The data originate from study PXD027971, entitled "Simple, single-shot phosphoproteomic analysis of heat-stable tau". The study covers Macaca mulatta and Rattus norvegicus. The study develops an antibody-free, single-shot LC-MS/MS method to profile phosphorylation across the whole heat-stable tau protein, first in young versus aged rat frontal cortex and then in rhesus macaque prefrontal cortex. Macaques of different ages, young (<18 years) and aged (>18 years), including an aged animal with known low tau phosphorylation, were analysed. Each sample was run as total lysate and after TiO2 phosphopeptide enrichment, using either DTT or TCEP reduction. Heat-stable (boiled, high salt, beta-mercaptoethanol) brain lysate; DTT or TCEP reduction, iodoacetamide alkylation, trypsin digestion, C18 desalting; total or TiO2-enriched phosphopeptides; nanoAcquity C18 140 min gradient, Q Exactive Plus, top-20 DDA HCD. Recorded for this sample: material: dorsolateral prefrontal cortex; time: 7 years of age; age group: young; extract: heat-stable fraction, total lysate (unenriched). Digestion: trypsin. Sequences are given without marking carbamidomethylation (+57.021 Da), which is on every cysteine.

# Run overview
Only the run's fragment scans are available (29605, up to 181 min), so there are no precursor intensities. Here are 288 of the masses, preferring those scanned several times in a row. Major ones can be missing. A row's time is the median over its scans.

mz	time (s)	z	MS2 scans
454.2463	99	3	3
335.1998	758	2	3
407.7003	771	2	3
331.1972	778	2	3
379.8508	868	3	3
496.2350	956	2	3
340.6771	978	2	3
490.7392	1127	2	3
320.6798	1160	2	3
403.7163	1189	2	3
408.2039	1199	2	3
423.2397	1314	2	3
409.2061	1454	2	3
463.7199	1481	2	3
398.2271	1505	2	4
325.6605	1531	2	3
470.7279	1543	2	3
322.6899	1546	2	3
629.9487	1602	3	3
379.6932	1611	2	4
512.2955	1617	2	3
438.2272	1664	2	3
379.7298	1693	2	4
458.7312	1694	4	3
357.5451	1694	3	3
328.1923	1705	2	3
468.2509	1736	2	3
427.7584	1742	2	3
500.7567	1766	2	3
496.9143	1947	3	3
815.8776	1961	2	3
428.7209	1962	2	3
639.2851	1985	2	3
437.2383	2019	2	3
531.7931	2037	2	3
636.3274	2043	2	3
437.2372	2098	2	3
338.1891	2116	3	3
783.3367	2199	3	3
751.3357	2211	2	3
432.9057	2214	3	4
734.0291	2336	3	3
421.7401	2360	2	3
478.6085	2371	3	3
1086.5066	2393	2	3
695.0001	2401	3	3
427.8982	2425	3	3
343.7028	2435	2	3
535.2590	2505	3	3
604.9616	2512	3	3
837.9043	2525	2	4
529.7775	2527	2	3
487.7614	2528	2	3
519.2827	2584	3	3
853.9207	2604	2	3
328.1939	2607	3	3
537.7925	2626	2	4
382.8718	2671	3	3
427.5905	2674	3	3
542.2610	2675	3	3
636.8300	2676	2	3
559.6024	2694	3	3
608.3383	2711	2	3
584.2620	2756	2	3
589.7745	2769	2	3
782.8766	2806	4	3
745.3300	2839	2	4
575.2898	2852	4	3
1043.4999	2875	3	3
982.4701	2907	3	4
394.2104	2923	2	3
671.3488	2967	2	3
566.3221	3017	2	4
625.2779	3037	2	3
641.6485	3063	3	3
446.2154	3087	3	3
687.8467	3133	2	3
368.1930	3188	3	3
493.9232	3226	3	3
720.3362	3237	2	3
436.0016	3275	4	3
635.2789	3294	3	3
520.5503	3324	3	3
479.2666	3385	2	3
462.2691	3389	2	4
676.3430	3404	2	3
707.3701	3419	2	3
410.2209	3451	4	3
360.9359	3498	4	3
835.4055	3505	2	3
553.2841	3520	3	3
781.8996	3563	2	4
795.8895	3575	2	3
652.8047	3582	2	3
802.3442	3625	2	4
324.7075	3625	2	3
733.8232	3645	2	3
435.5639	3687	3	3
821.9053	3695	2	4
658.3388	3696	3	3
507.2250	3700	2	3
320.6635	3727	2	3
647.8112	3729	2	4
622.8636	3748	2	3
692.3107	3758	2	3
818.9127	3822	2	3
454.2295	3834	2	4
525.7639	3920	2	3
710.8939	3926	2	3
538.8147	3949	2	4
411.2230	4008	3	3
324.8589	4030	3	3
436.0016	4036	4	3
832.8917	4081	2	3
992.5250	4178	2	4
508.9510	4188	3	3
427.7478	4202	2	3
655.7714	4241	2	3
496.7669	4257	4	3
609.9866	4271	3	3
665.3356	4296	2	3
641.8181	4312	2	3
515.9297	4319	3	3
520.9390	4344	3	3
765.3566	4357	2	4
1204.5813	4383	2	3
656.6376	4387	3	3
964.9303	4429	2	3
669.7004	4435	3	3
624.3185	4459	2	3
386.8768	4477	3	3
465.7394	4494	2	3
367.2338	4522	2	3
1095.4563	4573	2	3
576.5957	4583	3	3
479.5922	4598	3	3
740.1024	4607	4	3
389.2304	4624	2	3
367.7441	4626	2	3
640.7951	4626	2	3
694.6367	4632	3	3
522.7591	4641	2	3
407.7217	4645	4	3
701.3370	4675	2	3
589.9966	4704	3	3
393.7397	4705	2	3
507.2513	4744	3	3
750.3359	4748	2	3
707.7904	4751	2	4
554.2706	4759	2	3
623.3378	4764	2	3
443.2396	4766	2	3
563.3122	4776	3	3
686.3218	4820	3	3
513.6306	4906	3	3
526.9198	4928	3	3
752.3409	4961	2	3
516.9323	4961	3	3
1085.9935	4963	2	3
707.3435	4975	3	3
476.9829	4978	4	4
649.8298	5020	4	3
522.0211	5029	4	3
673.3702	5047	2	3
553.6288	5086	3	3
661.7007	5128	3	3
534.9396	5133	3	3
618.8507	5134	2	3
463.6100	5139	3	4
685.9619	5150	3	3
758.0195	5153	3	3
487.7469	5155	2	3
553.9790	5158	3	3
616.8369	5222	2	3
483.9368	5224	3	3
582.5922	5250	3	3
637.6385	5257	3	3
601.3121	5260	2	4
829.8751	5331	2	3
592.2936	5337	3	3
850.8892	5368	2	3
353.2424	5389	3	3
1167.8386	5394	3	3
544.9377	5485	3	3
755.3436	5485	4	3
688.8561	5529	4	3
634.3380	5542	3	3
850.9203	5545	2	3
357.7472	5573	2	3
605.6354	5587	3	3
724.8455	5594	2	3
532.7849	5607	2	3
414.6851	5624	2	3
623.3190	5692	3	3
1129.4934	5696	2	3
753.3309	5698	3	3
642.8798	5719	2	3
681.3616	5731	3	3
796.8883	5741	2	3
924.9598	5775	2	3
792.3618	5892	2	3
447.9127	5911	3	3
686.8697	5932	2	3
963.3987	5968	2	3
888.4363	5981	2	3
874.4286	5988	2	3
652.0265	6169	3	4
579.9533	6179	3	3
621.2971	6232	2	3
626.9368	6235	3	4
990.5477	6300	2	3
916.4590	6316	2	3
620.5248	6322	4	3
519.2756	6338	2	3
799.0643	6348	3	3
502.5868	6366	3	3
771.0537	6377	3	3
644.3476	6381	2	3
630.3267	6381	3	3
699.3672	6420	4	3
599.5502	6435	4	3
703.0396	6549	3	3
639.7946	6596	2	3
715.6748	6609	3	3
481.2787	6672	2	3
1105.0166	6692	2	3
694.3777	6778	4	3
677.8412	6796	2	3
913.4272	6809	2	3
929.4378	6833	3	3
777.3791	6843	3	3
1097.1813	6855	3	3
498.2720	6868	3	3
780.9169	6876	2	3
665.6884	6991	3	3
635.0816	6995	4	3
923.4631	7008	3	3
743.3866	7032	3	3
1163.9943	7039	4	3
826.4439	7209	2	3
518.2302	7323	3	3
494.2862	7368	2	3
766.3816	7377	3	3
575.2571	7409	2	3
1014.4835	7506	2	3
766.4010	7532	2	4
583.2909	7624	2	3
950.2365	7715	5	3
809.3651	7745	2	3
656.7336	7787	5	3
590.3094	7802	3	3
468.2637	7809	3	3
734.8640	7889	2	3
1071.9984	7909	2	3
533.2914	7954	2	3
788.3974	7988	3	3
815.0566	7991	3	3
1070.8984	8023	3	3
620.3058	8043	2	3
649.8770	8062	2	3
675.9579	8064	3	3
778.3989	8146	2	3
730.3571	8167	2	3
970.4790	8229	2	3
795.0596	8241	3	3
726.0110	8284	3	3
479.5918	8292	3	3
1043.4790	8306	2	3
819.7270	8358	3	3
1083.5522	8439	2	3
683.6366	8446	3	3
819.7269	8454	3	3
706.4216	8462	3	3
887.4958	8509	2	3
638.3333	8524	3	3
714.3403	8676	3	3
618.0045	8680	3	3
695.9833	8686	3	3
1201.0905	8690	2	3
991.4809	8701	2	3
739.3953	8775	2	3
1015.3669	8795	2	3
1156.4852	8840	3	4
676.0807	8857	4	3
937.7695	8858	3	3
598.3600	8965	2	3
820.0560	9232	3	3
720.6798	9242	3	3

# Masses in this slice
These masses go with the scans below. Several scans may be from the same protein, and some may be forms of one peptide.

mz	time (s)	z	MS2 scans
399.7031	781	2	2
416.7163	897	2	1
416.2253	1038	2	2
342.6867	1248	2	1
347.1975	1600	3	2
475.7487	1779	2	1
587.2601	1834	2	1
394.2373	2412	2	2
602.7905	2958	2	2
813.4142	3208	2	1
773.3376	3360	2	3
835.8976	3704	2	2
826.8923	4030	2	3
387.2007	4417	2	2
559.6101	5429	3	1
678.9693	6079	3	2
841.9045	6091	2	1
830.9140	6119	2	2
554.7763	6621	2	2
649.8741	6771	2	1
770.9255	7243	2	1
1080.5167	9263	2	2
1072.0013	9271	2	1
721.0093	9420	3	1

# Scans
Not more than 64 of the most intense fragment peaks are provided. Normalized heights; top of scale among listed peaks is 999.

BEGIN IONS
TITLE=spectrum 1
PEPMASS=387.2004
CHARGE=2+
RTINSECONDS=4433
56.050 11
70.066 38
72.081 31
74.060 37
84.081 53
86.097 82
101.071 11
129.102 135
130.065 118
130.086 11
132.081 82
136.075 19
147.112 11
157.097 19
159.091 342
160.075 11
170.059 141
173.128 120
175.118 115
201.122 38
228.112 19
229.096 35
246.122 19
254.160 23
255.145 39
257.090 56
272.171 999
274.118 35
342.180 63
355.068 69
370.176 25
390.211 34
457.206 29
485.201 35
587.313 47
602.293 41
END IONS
Assigned peaks:
mz,ion
147.112,y1 +K
587.313,y6
274.118,b2 +WS
129.102,y1-H2O
130.086,y1-NH3
246.122,a2
70.066,immonium P
84.081,immonium K-NH3
101.071,immonium Q
159.091,immonium W
Likeliest peptide: WSPAQGK (0.90)

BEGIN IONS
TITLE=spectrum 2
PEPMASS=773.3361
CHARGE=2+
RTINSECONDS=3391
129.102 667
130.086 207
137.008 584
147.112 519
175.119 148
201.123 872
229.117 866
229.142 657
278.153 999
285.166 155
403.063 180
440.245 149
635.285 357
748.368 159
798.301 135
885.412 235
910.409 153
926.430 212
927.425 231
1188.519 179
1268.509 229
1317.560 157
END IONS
Assigned peaks:
mz,ion
147.112,y1 +K
278.153,y2 +M
635.285,y5 +NQD
748.368,y6 +I
885.412,y7 +H
1188.519,y10 +GMN[Deamidated]
1317.560,y11 +E
229.117,b2 +VE
798.301,b7
1268.509,b11
129.102,y1-H2O
130.086,y1-NH3
201.123,a2
Likeliest peptide: VEEGMN[Deamidated]HINQDMK (0.90)

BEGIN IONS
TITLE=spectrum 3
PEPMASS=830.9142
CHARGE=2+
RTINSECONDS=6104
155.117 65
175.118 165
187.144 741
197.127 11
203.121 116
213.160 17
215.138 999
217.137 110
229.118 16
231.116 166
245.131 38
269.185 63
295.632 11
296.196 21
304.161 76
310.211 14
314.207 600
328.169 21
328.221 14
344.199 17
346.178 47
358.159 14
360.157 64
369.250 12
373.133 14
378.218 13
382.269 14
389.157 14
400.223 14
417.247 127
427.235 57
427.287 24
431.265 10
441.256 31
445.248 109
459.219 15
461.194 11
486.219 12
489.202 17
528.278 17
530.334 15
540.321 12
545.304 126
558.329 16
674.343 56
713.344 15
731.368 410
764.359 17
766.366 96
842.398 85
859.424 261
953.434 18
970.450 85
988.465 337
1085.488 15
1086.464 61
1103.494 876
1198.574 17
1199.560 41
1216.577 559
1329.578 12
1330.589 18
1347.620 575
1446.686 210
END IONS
Assigned peaks:
mz,ion
175.118,y1 +R
304.161,y2 +E
417.247,y3 +L
545.304,y4 +Q
674.343,y5 +E
731.368,y6 +G
859.424,y7 +Q
988.465,y8 +E
1103.494,y9 +D
1216.577,y10 +L
1347.620,y11 +M
1446.686,y12 +V
215.138,b2 +TL
314.207,b3 +V
445.248,b4 +M
558.329,b5 +L
400.223,y3-NH3
528.278,y4-NH3
842.398,y7-NH3
486.219,y8-NH3++
1085.488,y9-H2O
1086.464,y9-NH3
1198.574,y10-H2O
1199.560,y10-NH3
1330.589,y11-NH3
197.127,b2-H2O
296.196,b3-H2O
427.235,b4-H2O
540.321,b5-H2O
970.450,b9-NH3
187.144,a2
530.334,a5
203.121,internal VM-CO
213.160,internal LV
217.137,internal ML-CO
229.118,internal LD
231.116,internal VM
245.131,internal ML
344.199,internal LVM
358.159,internal LDE
360.157,internal MLD
373.133,internal DEQ
489.202,internal MLDE
Likeliest peptide: TLVMLDEQGEQLER (0.99)

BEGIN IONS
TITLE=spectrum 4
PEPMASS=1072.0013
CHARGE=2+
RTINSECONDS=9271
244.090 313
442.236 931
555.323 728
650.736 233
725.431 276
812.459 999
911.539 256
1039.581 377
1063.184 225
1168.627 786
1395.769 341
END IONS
Assigned peaks:
mz,ion
442.236,y4
555.323,y5 +I
725.431,y7 +GI
812.459,y8 +S
911.539,y9 +V
1039.581,y10 +Q
1168.627,y11 +E
1395.769,y13 +NL
244.090,b2 +EN
Likeliest peptide: ENEMDENLEQVSGIIGN[Ammonia-loss]LR (0.70)

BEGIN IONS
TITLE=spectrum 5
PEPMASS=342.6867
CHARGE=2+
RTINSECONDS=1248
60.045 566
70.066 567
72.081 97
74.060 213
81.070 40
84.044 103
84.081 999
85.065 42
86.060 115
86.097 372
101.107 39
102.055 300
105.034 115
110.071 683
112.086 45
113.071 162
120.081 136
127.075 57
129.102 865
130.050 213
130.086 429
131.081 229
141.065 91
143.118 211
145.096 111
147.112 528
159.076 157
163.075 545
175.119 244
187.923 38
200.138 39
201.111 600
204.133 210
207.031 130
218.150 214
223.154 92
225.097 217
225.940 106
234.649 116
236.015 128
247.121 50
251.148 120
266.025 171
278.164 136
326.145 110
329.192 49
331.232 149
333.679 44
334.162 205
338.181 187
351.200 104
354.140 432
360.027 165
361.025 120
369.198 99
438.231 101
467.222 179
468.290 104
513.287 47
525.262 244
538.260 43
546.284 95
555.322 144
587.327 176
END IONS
Assigned peaks: -
Likeliest peptide: unknown

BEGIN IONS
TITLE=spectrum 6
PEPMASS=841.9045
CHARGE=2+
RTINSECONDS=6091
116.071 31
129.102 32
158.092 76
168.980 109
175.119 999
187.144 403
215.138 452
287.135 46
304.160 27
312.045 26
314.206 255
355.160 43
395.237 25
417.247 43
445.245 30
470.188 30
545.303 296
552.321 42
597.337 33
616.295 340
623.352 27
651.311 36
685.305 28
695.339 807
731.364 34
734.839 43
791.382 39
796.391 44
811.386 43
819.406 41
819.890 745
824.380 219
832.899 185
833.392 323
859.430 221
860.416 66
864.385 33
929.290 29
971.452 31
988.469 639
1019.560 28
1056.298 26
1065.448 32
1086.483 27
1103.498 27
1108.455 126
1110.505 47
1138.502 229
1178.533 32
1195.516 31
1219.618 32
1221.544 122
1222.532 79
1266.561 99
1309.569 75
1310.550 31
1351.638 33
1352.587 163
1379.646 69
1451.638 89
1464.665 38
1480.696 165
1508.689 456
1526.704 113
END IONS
Compared with scan 3, the neutral mass is about 21.98 Da heavier. The peaks in common include that scan's b4, y1, y2, y3, y4, y6, y7 and y8.
Assigned peaks:
mz,ion
175.119,y1 +R
304.160,y2 +E
417.247,y3 +L
545.303,y4 +Q
731.364,y6 +GE
859.430,y7 +Q
988.469,y8 +E
685.305,y11++ +MLD[Cation:Na]
734.839,y12++ +V
791.382,y13++ +L
215.138,b2 +TL
314.206,b3 +V
445.245,b4 +M
695.339,b6 +LD[Cation:Na]
824.380,b7 +E
1138.502,b10 +QGE
1266.561,b11 +Q
1379.646,b12 +L
1508.689,b13 +E
158.092,y1-NH3
287.135,y2-NH3
1108.455,y9-NH3
1221.544,y10-NH3
1451.638,y12-NH3
187.144,a2
796.391,a7
1110.505,a10
1480.696,a13
832.899,parent-H2O++
833.392,parent-NH3++
Likeliest peptide: TLVMLDEQGEQLER and a sodium ion in place of a proton (+21.982 Da), position not fixed by the fragments (0.90)

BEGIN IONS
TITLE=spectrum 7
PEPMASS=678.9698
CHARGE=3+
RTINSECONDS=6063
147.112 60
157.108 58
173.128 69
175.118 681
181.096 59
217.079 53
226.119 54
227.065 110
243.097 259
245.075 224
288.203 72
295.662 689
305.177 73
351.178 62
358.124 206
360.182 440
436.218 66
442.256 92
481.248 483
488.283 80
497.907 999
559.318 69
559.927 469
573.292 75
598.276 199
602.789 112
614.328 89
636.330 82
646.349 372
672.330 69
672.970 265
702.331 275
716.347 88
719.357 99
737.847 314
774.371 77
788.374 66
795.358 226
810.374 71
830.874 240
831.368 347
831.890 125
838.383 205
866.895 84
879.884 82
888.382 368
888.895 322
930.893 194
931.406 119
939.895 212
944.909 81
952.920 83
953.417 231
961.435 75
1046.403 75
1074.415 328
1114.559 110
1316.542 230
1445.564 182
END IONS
Assigned peaks:
mz,ion
175.118,y1 +R
295.662,y4++ +MQR
719.357,y5 +E
360.182,y5++
481.248,y7++ +LE
602.789,y9++ +NE
559.927,y13+++
961.435,y15++ +ED
243.097,b2 +[Acetyl]-AE
358.124,b3 +D
1074.415,b9
1316.542,b11 +LE
1445.564,b12 +E
930.893,b15++ +MQR
157.108,y1-H2O
442.256,y3-NH3
573.292,y4-NH3
702.331,y5-NH3
351.178,y5-H2O++
831.368,y6-NH3
672.330,y10-NH3++
737.847,y11-NH3++
795.358,y12-NH3++
830.874,y13-NH3++
888.382,y14-NH3++
952.920,y15-NH3++
672.970,parent-H2O+++
217.079,internal ED-CO
227.065,internal ED-H2O
245.075,internal ED
Likeliest peptide: [Acetyl]-AEDADMRNELEEMQRR (0.99)

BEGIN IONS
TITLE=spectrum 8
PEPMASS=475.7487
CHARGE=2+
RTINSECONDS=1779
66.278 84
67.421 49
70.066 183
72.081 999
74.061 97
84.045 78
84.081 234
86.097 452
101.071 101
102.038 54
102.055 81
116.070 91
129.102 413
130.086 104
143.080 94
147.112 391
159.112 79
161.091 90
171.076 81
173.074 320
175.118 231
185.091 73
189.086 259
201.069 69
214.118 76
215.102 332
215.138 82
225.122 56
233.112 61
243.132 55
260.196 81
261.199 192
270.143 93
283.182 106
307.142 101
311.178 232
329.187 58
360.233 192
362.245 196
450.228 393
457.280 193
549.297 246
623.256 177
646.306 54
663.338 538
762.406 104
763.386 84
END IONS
Assigned peaks:
mz,ion
175.118,y1 +R
450.228,y4 +STS
549.297,y5 +V
663.338,y6 +N
762.406,y7 +V
189.086,b2 +ST
646.306,y6-NH3
171.076,b2-H2O
270.143,b3-H2O
161.091,a2
72.081,immonium V
74.061,immonium T
Likeliest peptide: STVNVSTSR (0.99)

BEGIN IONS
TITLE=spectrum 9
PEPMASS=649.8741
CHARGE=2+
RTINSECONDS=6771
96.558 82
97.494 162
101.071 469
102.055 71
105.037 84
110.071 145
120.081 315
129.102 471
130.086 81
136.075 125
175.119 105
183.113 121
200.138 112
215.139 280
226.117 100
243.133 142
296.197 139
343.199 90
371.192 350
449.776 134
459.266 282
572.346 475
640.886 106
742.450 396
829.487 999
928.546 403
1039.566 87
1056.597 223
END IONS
Assigned peaks:
mz,ion
175.119,y1 +R
459.266,y4 +GNL
572.346,y5 +I
742.450,y7 +GI
829.487,y8 +S
928.546,y9 +V
1056.597,y10 +Q
243.133,b2 +LE
371.192,b3 +Q
1039.566,y10-NH3
215.139,a2
343.199,a3
101.071,immonium Q
102.055,immonium E
Likeliest peptide: LEQVSGIIGNLR (0.99)

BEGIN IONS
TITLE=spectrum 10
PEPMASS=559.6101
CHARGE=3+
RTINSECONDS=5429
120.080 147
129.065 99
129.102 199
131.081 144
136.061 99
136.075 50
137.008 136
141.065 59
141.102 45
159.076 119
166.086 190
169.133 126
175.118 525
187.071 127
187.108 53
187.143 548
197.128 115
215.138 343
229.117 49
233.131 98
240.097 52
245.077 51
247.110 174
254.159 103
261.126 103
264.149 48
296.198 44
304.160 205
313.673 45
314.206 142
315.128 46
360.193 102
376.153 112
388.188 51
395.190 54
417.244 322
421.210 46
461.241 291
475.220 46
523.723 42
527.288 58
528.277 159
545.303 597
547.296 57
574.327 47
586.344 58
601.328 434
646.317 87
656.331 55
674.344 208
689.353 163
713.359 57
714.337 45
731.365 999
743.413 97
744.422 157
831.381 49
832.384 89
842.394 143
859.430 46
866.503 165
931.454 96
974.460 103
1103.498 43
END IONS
Relative to scan 3, the neutral mass is about 15.99 Da heavier. Recurring here: scan 3's y1, y2, y3, y4, y5, y6, y7 and y9. Moved by the same mass: that scan's b4 to 461.241, b5 to 574.327.
Assigned peaks:
mz,ion
175.118,y1 +R
304.160,y2 +E
417.244,y3 +L
545.303,y4 +Q
674.344,y5 +E
731.365,y6 +G
859.430,y7 +Q
1103.498,y9 +DE
215.138,b2 +TL
314.206,b3 +V
461.241,b4 +M[Oxidation]
574.327,b5 +L
689.353,b6 +D
527.288,y4-H2O
528.277,y4-NH3
264.149,y4-H2O++
656.331,y5-H2O
713.359,y6-H2O
714.337,y6-NH3
842.394,y7-NH3
421.210,y7-H2O++
197.128,b2-H2O
296.198,b3-H2O
187.143,a2
159.076,internal GE-CO
187.071,internal GE
229.117,internal LD
233.131,internal M[Oxidation]L-CO
245.077,internal DE
247.110,internal VM[Oxidation]
261.126,internal M[Oxidation]L
315.128,internal EQG
360.193,internal LVM[Oxidation]
376.153,internal M[Oxidation]LD
475.220,internal VM[Oxidation]LD
Likeliest peptide: TLVM[Oxidation]LDEQGEQLER (0.99)

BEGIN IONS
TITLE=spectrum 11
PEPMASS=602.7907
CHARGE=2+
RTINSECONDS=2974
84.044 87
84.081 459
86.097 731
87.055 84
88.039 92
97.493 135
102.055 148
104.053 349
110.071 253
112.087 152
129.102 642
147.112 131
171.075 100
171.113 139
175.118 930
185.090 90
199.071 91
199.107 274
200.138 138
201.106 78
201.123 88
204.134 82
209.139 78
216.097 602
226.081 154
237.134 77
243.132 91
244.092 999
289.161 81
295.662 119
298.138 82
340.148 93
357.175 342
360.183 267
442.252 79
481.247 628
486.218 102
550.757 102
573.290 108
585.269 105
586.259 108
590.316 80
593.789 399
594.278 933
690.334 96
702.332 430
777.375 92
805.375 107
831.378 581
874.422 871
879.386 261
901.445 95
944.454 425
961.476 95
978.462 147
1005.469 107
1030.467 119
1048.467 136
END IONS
Against scan 7, this peptide measures about 830.32 Da lighter. Shared peaks include scan 7's y1, y4++, y5++ and y7++. Moved by the same mass: scan 7's b9 to 244.092 (b2 here), b11 to 486.218 (b4 here).
Assigned peaks:
mz,ion
175.118,y1 +R
590.316,y4 +MQR
295.662,y4++
360.183,y5++ +E
961.476,y7 +LE
481.247,y7++
244.092,b2 +NE
357.175,b3 +L
486.218,b4 +E
1030.467,b8
442.252,y3-NH3
573.290,y4-NH3
702.332,y5-NH3
831.378,y6-NH3
944.454,y7-NH3
226.081,b2-H2O
340.148,b3-NH3
87.055,a1
216.097,a2
593.789,parent-H2O++
594.278,parent-NH3++
243.132,internal EL
84.044,immonium E-H2O
86.097,immonium L/I
102.055,immonium E
104.053,immonium M
112.087,immonium R-NH3
Likeliest peptide: NELEEMQRR (0.95)

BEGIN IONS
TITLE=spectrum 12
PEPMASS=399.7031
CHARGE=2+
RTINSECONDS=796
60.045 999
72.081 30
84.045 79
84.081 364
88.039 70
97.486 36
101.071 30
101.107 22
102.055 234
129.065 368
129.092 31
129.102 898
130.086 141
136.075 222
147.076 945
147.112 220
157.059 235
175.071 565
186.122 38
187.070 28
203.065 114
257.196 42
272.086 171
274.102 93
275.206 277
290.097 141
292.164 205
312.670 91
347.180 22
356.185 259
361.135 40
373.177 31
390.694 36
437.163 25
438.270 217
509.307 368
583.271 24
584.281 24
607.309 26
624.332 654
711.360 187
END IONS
Assigned peaks:
mz,ion
147.112,y1 +K
275.206,y2 +K
438.270,y3 +Y
509.307,y4 +A
624.332,y5 +D
312.670,y5++
711.360,y6 +S
356.185,y6++
175.071,b2 +SS
290.097,b3 +D
361.135,b4 +A
129.102,y1-H2O
130.086,y1-NH3
257.196,y2-H2O
607.309,y5-NH3
347.180,y6-H2O++
157.059,b2-H2O
272.086,b3-H2O
60.045,a1
147.076,a2
390.694,parent-H2O++
187.070,internal DA
203.065,internal SD
274.102,internal SDA
292.164,internal YK
437.163,internal SDAY
84.081,immonium K-NH3
88.039,immonium D
101.107,immonium K
136.075,immonium Y
Likeliest peptide: SSDAYKK (0.99)

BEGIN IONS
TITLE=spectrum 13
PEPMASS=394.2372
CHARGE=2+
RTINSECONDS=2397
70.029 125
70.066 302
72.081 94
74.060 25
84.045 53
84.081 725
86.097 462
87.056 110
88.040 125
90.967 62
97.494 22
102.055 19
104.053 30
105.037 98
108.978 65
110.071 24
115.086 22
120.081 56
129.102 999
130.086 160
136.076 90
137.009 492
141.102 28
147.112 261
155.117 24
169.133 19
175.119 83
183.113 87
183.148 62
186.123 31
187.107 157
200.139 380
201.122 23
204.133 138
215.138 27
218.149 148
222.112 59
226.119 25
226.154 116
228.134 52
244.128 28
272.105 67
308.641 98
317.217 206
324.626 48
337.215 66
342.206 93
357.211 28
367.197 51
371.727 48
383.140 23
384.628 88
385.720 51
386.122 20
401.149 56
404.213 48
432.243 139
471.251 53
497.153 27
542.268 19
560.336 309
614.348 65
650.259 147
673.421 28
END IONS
Assigned peaks:
mz,ion
147.112,y1 +K
204.133,y2 +G
317.217,y3 +L
432.243,y4 +D
560.336,y5 +K
673.421,y6 +L
337.215,y6++
228.134,b2 +NL
471.251,b4 +KD
129.102,y1-H2O
130.086,y1-NH3
186.123,y2-H2O
187.107,y2-NH3
87.056,a1
200.139,a2
385.720,parent-NH3++
357.211,internal LKD
84.081,immonium K-NH3
86.097,immonium L/I
88.040,immonium D
Likeliest peptide: NLKDLGK (0.99)

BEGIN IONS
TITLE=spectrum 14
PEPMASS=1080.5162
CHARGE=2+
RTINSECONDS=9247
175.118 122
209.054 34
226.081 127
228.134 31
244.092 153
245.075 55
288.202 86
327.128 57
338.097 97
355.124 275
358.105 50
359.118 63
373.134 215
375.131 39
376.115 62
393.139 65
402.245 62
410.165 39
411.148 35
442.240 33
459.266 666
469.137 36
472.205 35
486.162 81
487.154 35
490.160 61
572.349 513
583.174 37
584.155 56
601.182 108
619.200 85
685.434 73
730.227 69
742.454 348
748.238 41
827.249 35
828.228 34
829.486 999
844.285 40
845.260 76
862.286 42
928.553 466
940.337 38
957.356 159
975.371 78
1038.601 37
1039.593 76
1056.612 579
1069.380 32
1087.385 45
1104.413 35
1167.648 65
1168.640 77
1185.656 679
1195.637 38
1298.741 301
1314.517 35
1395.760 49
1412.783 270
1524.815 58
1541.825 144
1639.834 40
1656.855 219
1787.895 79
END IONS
Relative to scan 9, this peptide measures about 861.28 Da heavier. Shared peaks include scan 9's y1, y4, y5, y7, y8, y9 and y10. Shifted by that mass: scan 9's b2 to 1104.413 (b9 here).
Assigned peaks:
mz,ion
175.118,y1 +R
288.202,y2 +L
402.245,y3 +N
459.266,y4 +G
572.349,y5 +I
685.434,y6 +I
742.454,y7 +G
829.486,y8 +S
928.553,y9 +V
1056.612,y10 +Q
1185.656,y11 +E
1298.741,y12 +L
1412.783,y13 +N
1541.825,y14 +E
1656.855,y15 +D
1787.895,y16 +M
244.092,b2 +EN
373.134,b3 +E
619.200,b5 +MD
748.238,b6 +E
862.286,b7 +N
975.371,b8 +L
1104.413,b9 +E
442.240,y4-NH3
1038.601,y10-H2O
1039.593,y10-NH3
1167.648,y11-H2O
1395.760,y13-NH3
1639.834,y15-NH3
226.081,b2-H2O
355.124,b3-H2O
486.162,b4-H2O
730.227,b6-H2O
845.260,b7-NH3
957.356,b8-H2O
1087.385,b9-NH3
1314.517,b11-NH3
228.134,internal NL
245.075,internal DE
358.105,internal EMD-H2O
359.118,internal DEN
375.131,internal NEM
376.115,internal EMD
472.205,internal DENL
490.160,internal NEMD
Likeliest peptide: ENEMDENLEQVSGIIGNLR (0.99)

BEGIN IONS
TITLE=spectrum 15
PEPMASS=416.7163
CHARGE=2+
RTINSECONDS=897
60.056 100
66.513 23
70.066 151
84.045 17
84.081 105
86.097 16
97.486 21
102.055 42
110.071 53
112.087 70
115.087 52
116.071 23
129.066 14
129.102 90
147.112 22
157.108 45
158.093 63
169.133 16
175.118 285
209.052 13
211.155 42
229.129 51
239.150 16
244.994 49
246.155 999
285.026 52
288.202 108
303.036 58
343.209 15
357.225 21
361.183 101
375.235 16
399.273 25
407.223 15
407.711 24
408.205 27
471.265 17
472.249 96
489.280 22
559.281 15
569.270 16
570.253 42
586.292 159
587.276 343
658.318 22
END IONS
Assigned peaks:
mz,ion
175.118,y1 +R
246.155,y2 +A
361.183,y3 +D
357.225,b3 +RVT
472.249,b4 +N[Deamidated]
587.276,b5 +D
658.318,b6 +A
157.108,y1-H2O
158.093,y1-NH3
229.129,y2-NH3
239.150,b2-NH3
569.270,b5-H2O
570.253,b5-NH3
559.281,a5
407.711,parent-H2O++
408.205,parent-NH3++
112.087,immonium R-NH3
Likeliest peptide: RVTN[Deamidated]DAR (0.95)

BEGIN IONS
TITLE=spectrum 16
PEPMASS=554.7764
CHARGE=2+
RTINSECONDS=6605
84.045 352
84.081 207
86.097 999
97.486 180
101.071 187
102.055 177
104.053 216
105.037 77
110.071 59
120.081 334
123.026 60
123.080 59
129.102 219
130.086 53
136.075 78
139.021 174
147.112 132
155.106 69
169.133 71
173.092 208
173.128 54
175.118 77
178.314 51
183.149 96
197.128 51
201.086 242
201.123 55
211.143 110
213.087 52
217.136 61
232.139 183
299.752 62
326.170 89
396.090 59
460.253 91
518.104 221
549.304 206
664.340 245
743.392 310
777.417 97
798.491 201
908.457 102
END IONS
Assigned peaks:
mz,ion
175.118,y1 +R
549.304,y4 +FNI
664.340,y5 +D
777.417,y6 +I
908.457,y7 +M
201.086,b2 +AE
173.092,a2
84.045,immonium E-H2O
86.097,immonium L/I
102.055,immonium E
104.053,immonium M
120.081,immonium F
Likeliest peptide: AEMIDFNIR (0.99)

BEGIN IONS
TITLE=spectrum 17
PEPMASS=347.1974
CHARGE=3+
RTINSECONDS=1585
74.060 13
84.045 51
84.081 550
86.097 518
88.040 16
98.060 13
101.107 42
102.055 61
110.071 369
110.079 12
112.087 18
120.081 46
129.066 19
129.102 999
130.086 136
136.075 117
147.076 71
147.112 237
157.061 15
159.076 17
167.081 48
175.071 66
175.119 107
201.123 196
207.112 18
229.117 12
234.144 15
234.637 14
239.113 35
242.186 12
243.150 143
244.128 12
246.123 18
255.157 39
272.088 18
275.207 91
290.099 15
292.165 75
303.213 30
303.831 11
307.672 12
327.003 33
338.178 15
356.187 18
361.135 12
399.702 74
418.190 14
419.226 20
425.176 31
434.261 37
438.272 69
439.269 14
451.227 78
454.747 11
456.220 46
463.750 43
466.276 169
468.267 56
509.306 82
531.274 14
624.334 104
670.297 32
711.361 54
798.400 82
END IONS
Relative to scan 12, this peptide measures about 241.18 Da heavier. The peaks in common include scan 12's y1, y2, y3, y4, y5, y6 and y6++. Shifted by that mass: scan 12's b3 to 531.274 (b5 here).
Assigned peaks:
mz,ion
147.112,y1 +K
74.060,y1++
275.207,y2 +K
438.272,y3 +Y
509.306,y4 +A
255.157,y4++
624.334,y5 +D
711.361,y6 +S
356.187,y6++
798.400,y7 +S
399.702,y7++
463.750,y8++ +K
242.186,b2 +LK
531.274,b5 +SSD
129.102,y1-H2O
130.086,y1-NH3
454.747,y8-H2O++
272.088,internal SSD-H2O
290.099,internal SSD
361.135,internal SSDA
418.190,internal KSSD
84.081,immonium K-NH3
86.097,immonium L/I
88.040,immonium D
101.107,immonium K
136.075,immonium Y
Likeliest peptide: LKSSDAYKK (0.99)

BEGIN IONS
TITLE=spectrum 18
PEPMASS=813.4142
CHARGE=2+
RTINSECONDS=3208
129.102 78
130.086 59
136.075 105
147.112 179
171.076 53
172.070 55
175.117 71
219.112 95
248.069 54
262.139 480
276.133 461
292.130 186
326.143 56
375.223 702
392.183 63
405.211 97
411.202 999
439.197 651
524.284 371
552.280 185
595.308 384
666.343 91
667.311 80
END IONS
Assigned peaks: -
Likeliest peptide: no confident match

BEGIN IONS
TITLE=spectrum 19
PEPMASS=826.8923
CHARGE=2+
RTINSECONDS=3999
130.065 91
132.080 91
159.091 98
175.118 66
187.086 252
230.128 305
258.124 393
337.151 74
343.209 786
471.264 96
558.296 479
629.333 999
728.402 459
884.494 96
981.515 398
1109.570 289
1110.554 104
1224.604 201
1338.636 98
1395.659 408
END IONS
Assigned peaks:
mz,ion
175.118,y1 +R
343.209,y3 +PA
471.264,y4 +Q
558.296,y5 +S
629.333,y6 +A
728.402,y7 +V
884.494,y9 +GV
1224.604,y12 +N[Ammonia-loss]QD
1338.636,y13 +N
1395.659,y14 +G
258.124,b2 +AW
981.515,y10-H2O
1109.570,y11-H2O
1110.554,y11-NH3
230.128,a2
159.091,immonium W
Likeliest peptide: AWGNN[Ammonia-loss]QDGVVASQPAR (0.55) / AWGN[Ammonia-loss]NQDGVVASQPAR (0.10) / AWGNNQ[Ammonia-loss]DGVVASQPAR (0.10)
The doubt is over which residue is modified.

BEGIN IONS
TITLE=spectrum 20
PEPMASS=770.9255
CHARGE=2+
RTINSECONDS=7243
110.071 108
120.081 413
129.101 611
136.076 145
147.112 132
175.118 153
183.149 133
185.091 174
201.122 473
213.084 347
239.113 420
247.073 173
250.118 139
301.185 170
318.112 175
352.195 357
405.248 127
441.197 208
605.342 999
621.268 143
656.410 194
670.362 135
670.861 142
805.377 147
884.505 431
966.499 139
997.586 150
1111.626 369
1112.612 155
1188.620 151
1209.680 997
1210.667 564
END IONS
Assigned peaks: -
Likeliest peptide: unknown

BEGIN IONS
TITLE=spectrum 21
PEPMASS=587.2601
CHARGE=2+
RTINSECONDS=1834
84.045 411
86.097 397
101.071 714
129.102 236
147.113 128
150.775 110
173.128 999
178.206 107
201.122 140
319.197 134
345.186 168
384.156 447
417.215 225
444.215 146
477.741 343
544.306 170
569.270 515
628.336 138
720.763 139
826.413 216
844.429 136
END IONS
Assigned peaks: -
Likeliest peptide: unknown

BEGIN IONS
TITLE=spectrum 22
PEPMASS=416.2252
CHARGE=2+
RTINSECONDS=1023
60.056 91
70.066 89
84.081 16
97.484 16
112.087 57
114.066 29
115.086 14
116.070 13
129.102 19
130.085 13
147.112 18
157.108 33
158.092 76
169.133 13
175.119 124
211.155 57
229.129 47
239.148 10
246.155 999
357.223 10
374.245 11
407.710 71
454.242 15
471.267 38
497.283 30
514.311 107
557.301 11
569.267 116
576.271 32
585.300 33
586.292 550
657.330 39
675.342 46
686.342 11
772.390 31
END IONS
Compared with scan 15, this peptide measures about 0.98 Da lighter. The peaks in common include scan 15's b3, y1 and y2. Moved by the same mass: scan 15's b4 to 471.267, b5 to 586.292, b6 to 657.330.
Assigned peaks:
mz,ion
175.119,y1 +R
246.155,y2 +A
576.271,y5 +TND
675.342,y6 +V
357.223,b3 +RVT
471.267,b4 +N
586.292,b5 +D
657.330,b6 +A
157.108,y1-H2O
158.092,y1-NH3
229.129,y2-NH3
239.148,b2-NH3
454.242,b4-NH3
569.267,b5-NH3
407.710,parent-NH3++
112.087,immonium R-NH3
Likeliest peptide: RVTNDAR (0.99)

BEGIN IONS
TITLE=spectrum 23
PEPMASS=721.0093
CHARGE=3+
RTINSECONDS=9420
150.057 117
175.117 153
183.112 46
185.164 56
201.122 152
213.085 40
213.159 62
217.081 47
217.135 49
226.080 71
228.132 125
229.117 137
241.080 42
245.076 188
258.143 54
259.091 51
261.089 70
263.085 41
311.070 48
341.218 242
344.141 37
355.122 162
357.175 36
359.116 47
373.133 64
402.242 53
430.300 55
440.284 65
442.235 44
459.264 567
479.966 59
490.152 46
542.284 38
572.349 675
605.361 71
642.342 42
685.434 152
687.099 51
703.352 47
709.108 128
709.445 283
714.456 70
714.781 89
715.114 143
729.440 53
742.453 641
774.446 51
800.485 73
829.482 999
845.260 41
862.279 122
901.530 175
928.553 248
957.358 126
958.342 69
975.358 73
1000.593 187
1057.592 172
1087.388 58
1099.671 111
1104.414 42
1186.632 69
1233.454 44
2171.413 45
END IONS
Compared with scan 14, the neutral mass is about 0.99 Da heavier. Recurring here: that scan's y1, y3, y4, y5, y6, y7, y8 and y9. Shifted by that mass: that scan's y10 to 1057.592, y11 to 1186.632.
Assigned peaks:
mz,ion
175.117,y1 +R
402.242,y3 +NL
459.264,y4 +G
572.349,y5 +I
685.434,y6 +I
742.453,y7 +G
829.482,y8 +S
928.553,y9 +V
1057.592,y10 +Q[Deamidated]
1186.632,y11 +E
373.133,b3 +ENE
862.279,b7
975.358,b8 +L
1104.414,b9 +E
1233.454,b10 +Q[Deamidated]
442.235,y4-NH3
226.080,b2-H2O
355.122,b3-H2O
845.260,b7-NH3
957.358,b8-H2O
958.342,b8-NH3
1087.388,b9-NH3
201.122,internal Q[Deamidated]V-CO
217.081,internal DE-CO
228.132,internal NL
229.117,internal Q[Deamidated]V
241.080,internal EQ[Deamidated]-H2O
245.076,internal DE
258.143,internal SGI
259.091,internal EQ[Deamidated]
261.089,internal EM
341.218,internal GIIG
357.175,internal ENL
359.116,internal DEN
Likeliest peptide: ENEMDENLEQ[Deamidated]VSGIIGNLR (0.99)

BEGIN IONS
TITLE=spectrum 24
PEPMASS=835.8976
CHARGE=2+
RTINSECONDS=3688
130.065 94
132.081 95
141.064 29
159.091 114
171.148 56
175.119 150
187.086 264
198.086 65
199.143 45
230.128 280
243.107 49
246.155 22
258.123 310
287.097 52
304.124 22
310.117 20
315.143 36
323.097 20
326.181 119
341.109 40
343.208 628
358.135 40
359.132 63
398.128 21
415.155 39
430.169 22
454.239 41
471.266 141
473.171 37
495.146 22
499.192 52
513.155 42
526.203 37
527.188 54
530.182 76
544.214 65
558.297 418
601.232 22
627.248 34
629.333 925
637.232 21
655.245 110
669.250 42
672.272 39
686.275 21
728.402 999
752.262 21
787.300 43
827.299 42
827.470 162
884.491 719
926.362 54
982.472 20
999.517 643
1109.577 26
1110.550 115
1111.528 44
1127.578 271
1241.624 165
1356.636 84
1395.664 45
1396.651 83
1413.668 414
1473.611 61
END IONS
Assigned peaks:
mz,ion
175.119,y1 +R
246.155,y2 +A
343.208,y3 +P
471.266,y4 +Q
558.297,y5 +S
629.333,y6 +A
728.402,y7 +V
827.470,y8 +V
884.491,y9 +G
999.517,y10 +D
1127.578,y11 +Q
1241.624,y12 +N
1356.636,y13 +N[Deamidated]
1413.668,y14 +G
258.123,b2 +AW
315.143,b3 +G
430.169,b4 +N[Deamidated]
544.214,b5 +N
672.272,b6 +Q
787.300,b7 +D
326.181,y3-NH3
454.239,y4-NH3
1110.550,y11-NH3
1395.664,y14-H2O
1396.651,y14-NH3
526.203,b5-H2O
527.188,b5-NH3
655.245,b6-NH3
827.299,b8-NH3
926.362,b9-NH3
230.128,a2
171.148,internal VV-CO
199.143,internal VV
243.107,internal NQ
287.097,internal GN[Deamidated]N
358.135,internal N[Deamidated]NQ
359.132,internal WGN[Deamidated]
415.155,internal GN[Deamidated]NQ
159.091,immonium W
Likeliest peptide: AWGN[Deamidated]NQDGVVASQPAR (0.99)

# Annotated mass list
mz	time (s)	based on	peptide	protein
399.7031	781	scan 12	SSDAYKK	SNAP25
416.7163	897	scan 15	RVTN[Deamidated]DAR	SNAP25
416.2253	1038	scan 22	RVTNDAR	SNAP25
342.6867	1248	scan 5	unknown	-
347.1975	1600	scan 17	LKSSDAYKK	SNAP25
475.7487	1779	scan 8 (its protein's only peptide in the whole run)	STVNVSTSR	HMGN3 (rests on one peptide)
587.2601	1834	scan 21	unknown	-
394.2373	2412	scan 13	NLKDLGK	a variant or close relative of SNAP25
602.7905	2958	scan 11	NELEEMQRR	SNAP25
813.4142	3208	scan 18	unknown	-
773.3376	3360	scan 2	VEEGMN[Deamidated]HINQDMK	a variant or close relative of SNAP25
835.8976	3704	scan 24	AWGN[Deamidated]NQDGVVASQPAR	SNAP25
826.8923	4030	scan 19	AWGNN[Ammonia-loss]QDGVVASQPAR (uncertain)	SNAP25, if the peptide is right
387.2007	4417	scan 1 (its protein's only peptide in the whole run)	WSPAQGK	ZNF232 (rests on one peptide)
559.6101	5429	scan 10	TLVM[Oxidation]LDEQGEQLER	SNAP25
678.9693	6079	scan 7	[Acetyl]-AEDADMRNELEEMQRR	SNAP25
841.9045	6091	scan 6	TLVMLDEQGEQLER, carrying a sodium ion in place of a proton (+21.982 Da) at an undetermined site	SNAP25
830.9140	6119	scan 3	TLVMLDEQGEQLER	SNAP25
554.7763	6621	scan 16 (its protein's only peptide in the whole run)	AEMIDFNIR	JAM2 (rests on one peptide)
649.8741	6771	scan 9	LEQVSGIIGNLR	SNAP25
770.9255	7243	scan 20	unknown	-
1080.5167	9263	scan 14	ENEMDENLEQVSGIIGNLR	SNAP25
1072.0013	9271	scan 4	ENEMDENLEQVSGIIGN[Ammonia-loss]LR (uncertain)	SNAP25, if the peptide is right
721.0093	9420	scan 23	ENEMDENLEQ[Deamidated]VSGIIGNLR	SNAP25

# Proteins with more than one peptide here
- Scans 2, 3, 6, 7, 9, 10, 11, 12, 13, 14, 15, 17, 22, 23 and 24: 11 peptides of Synaptosomal-associated protein 25 (SNAP25, P60877) or of its close relatives. Scans 4 and 19 may belong here too.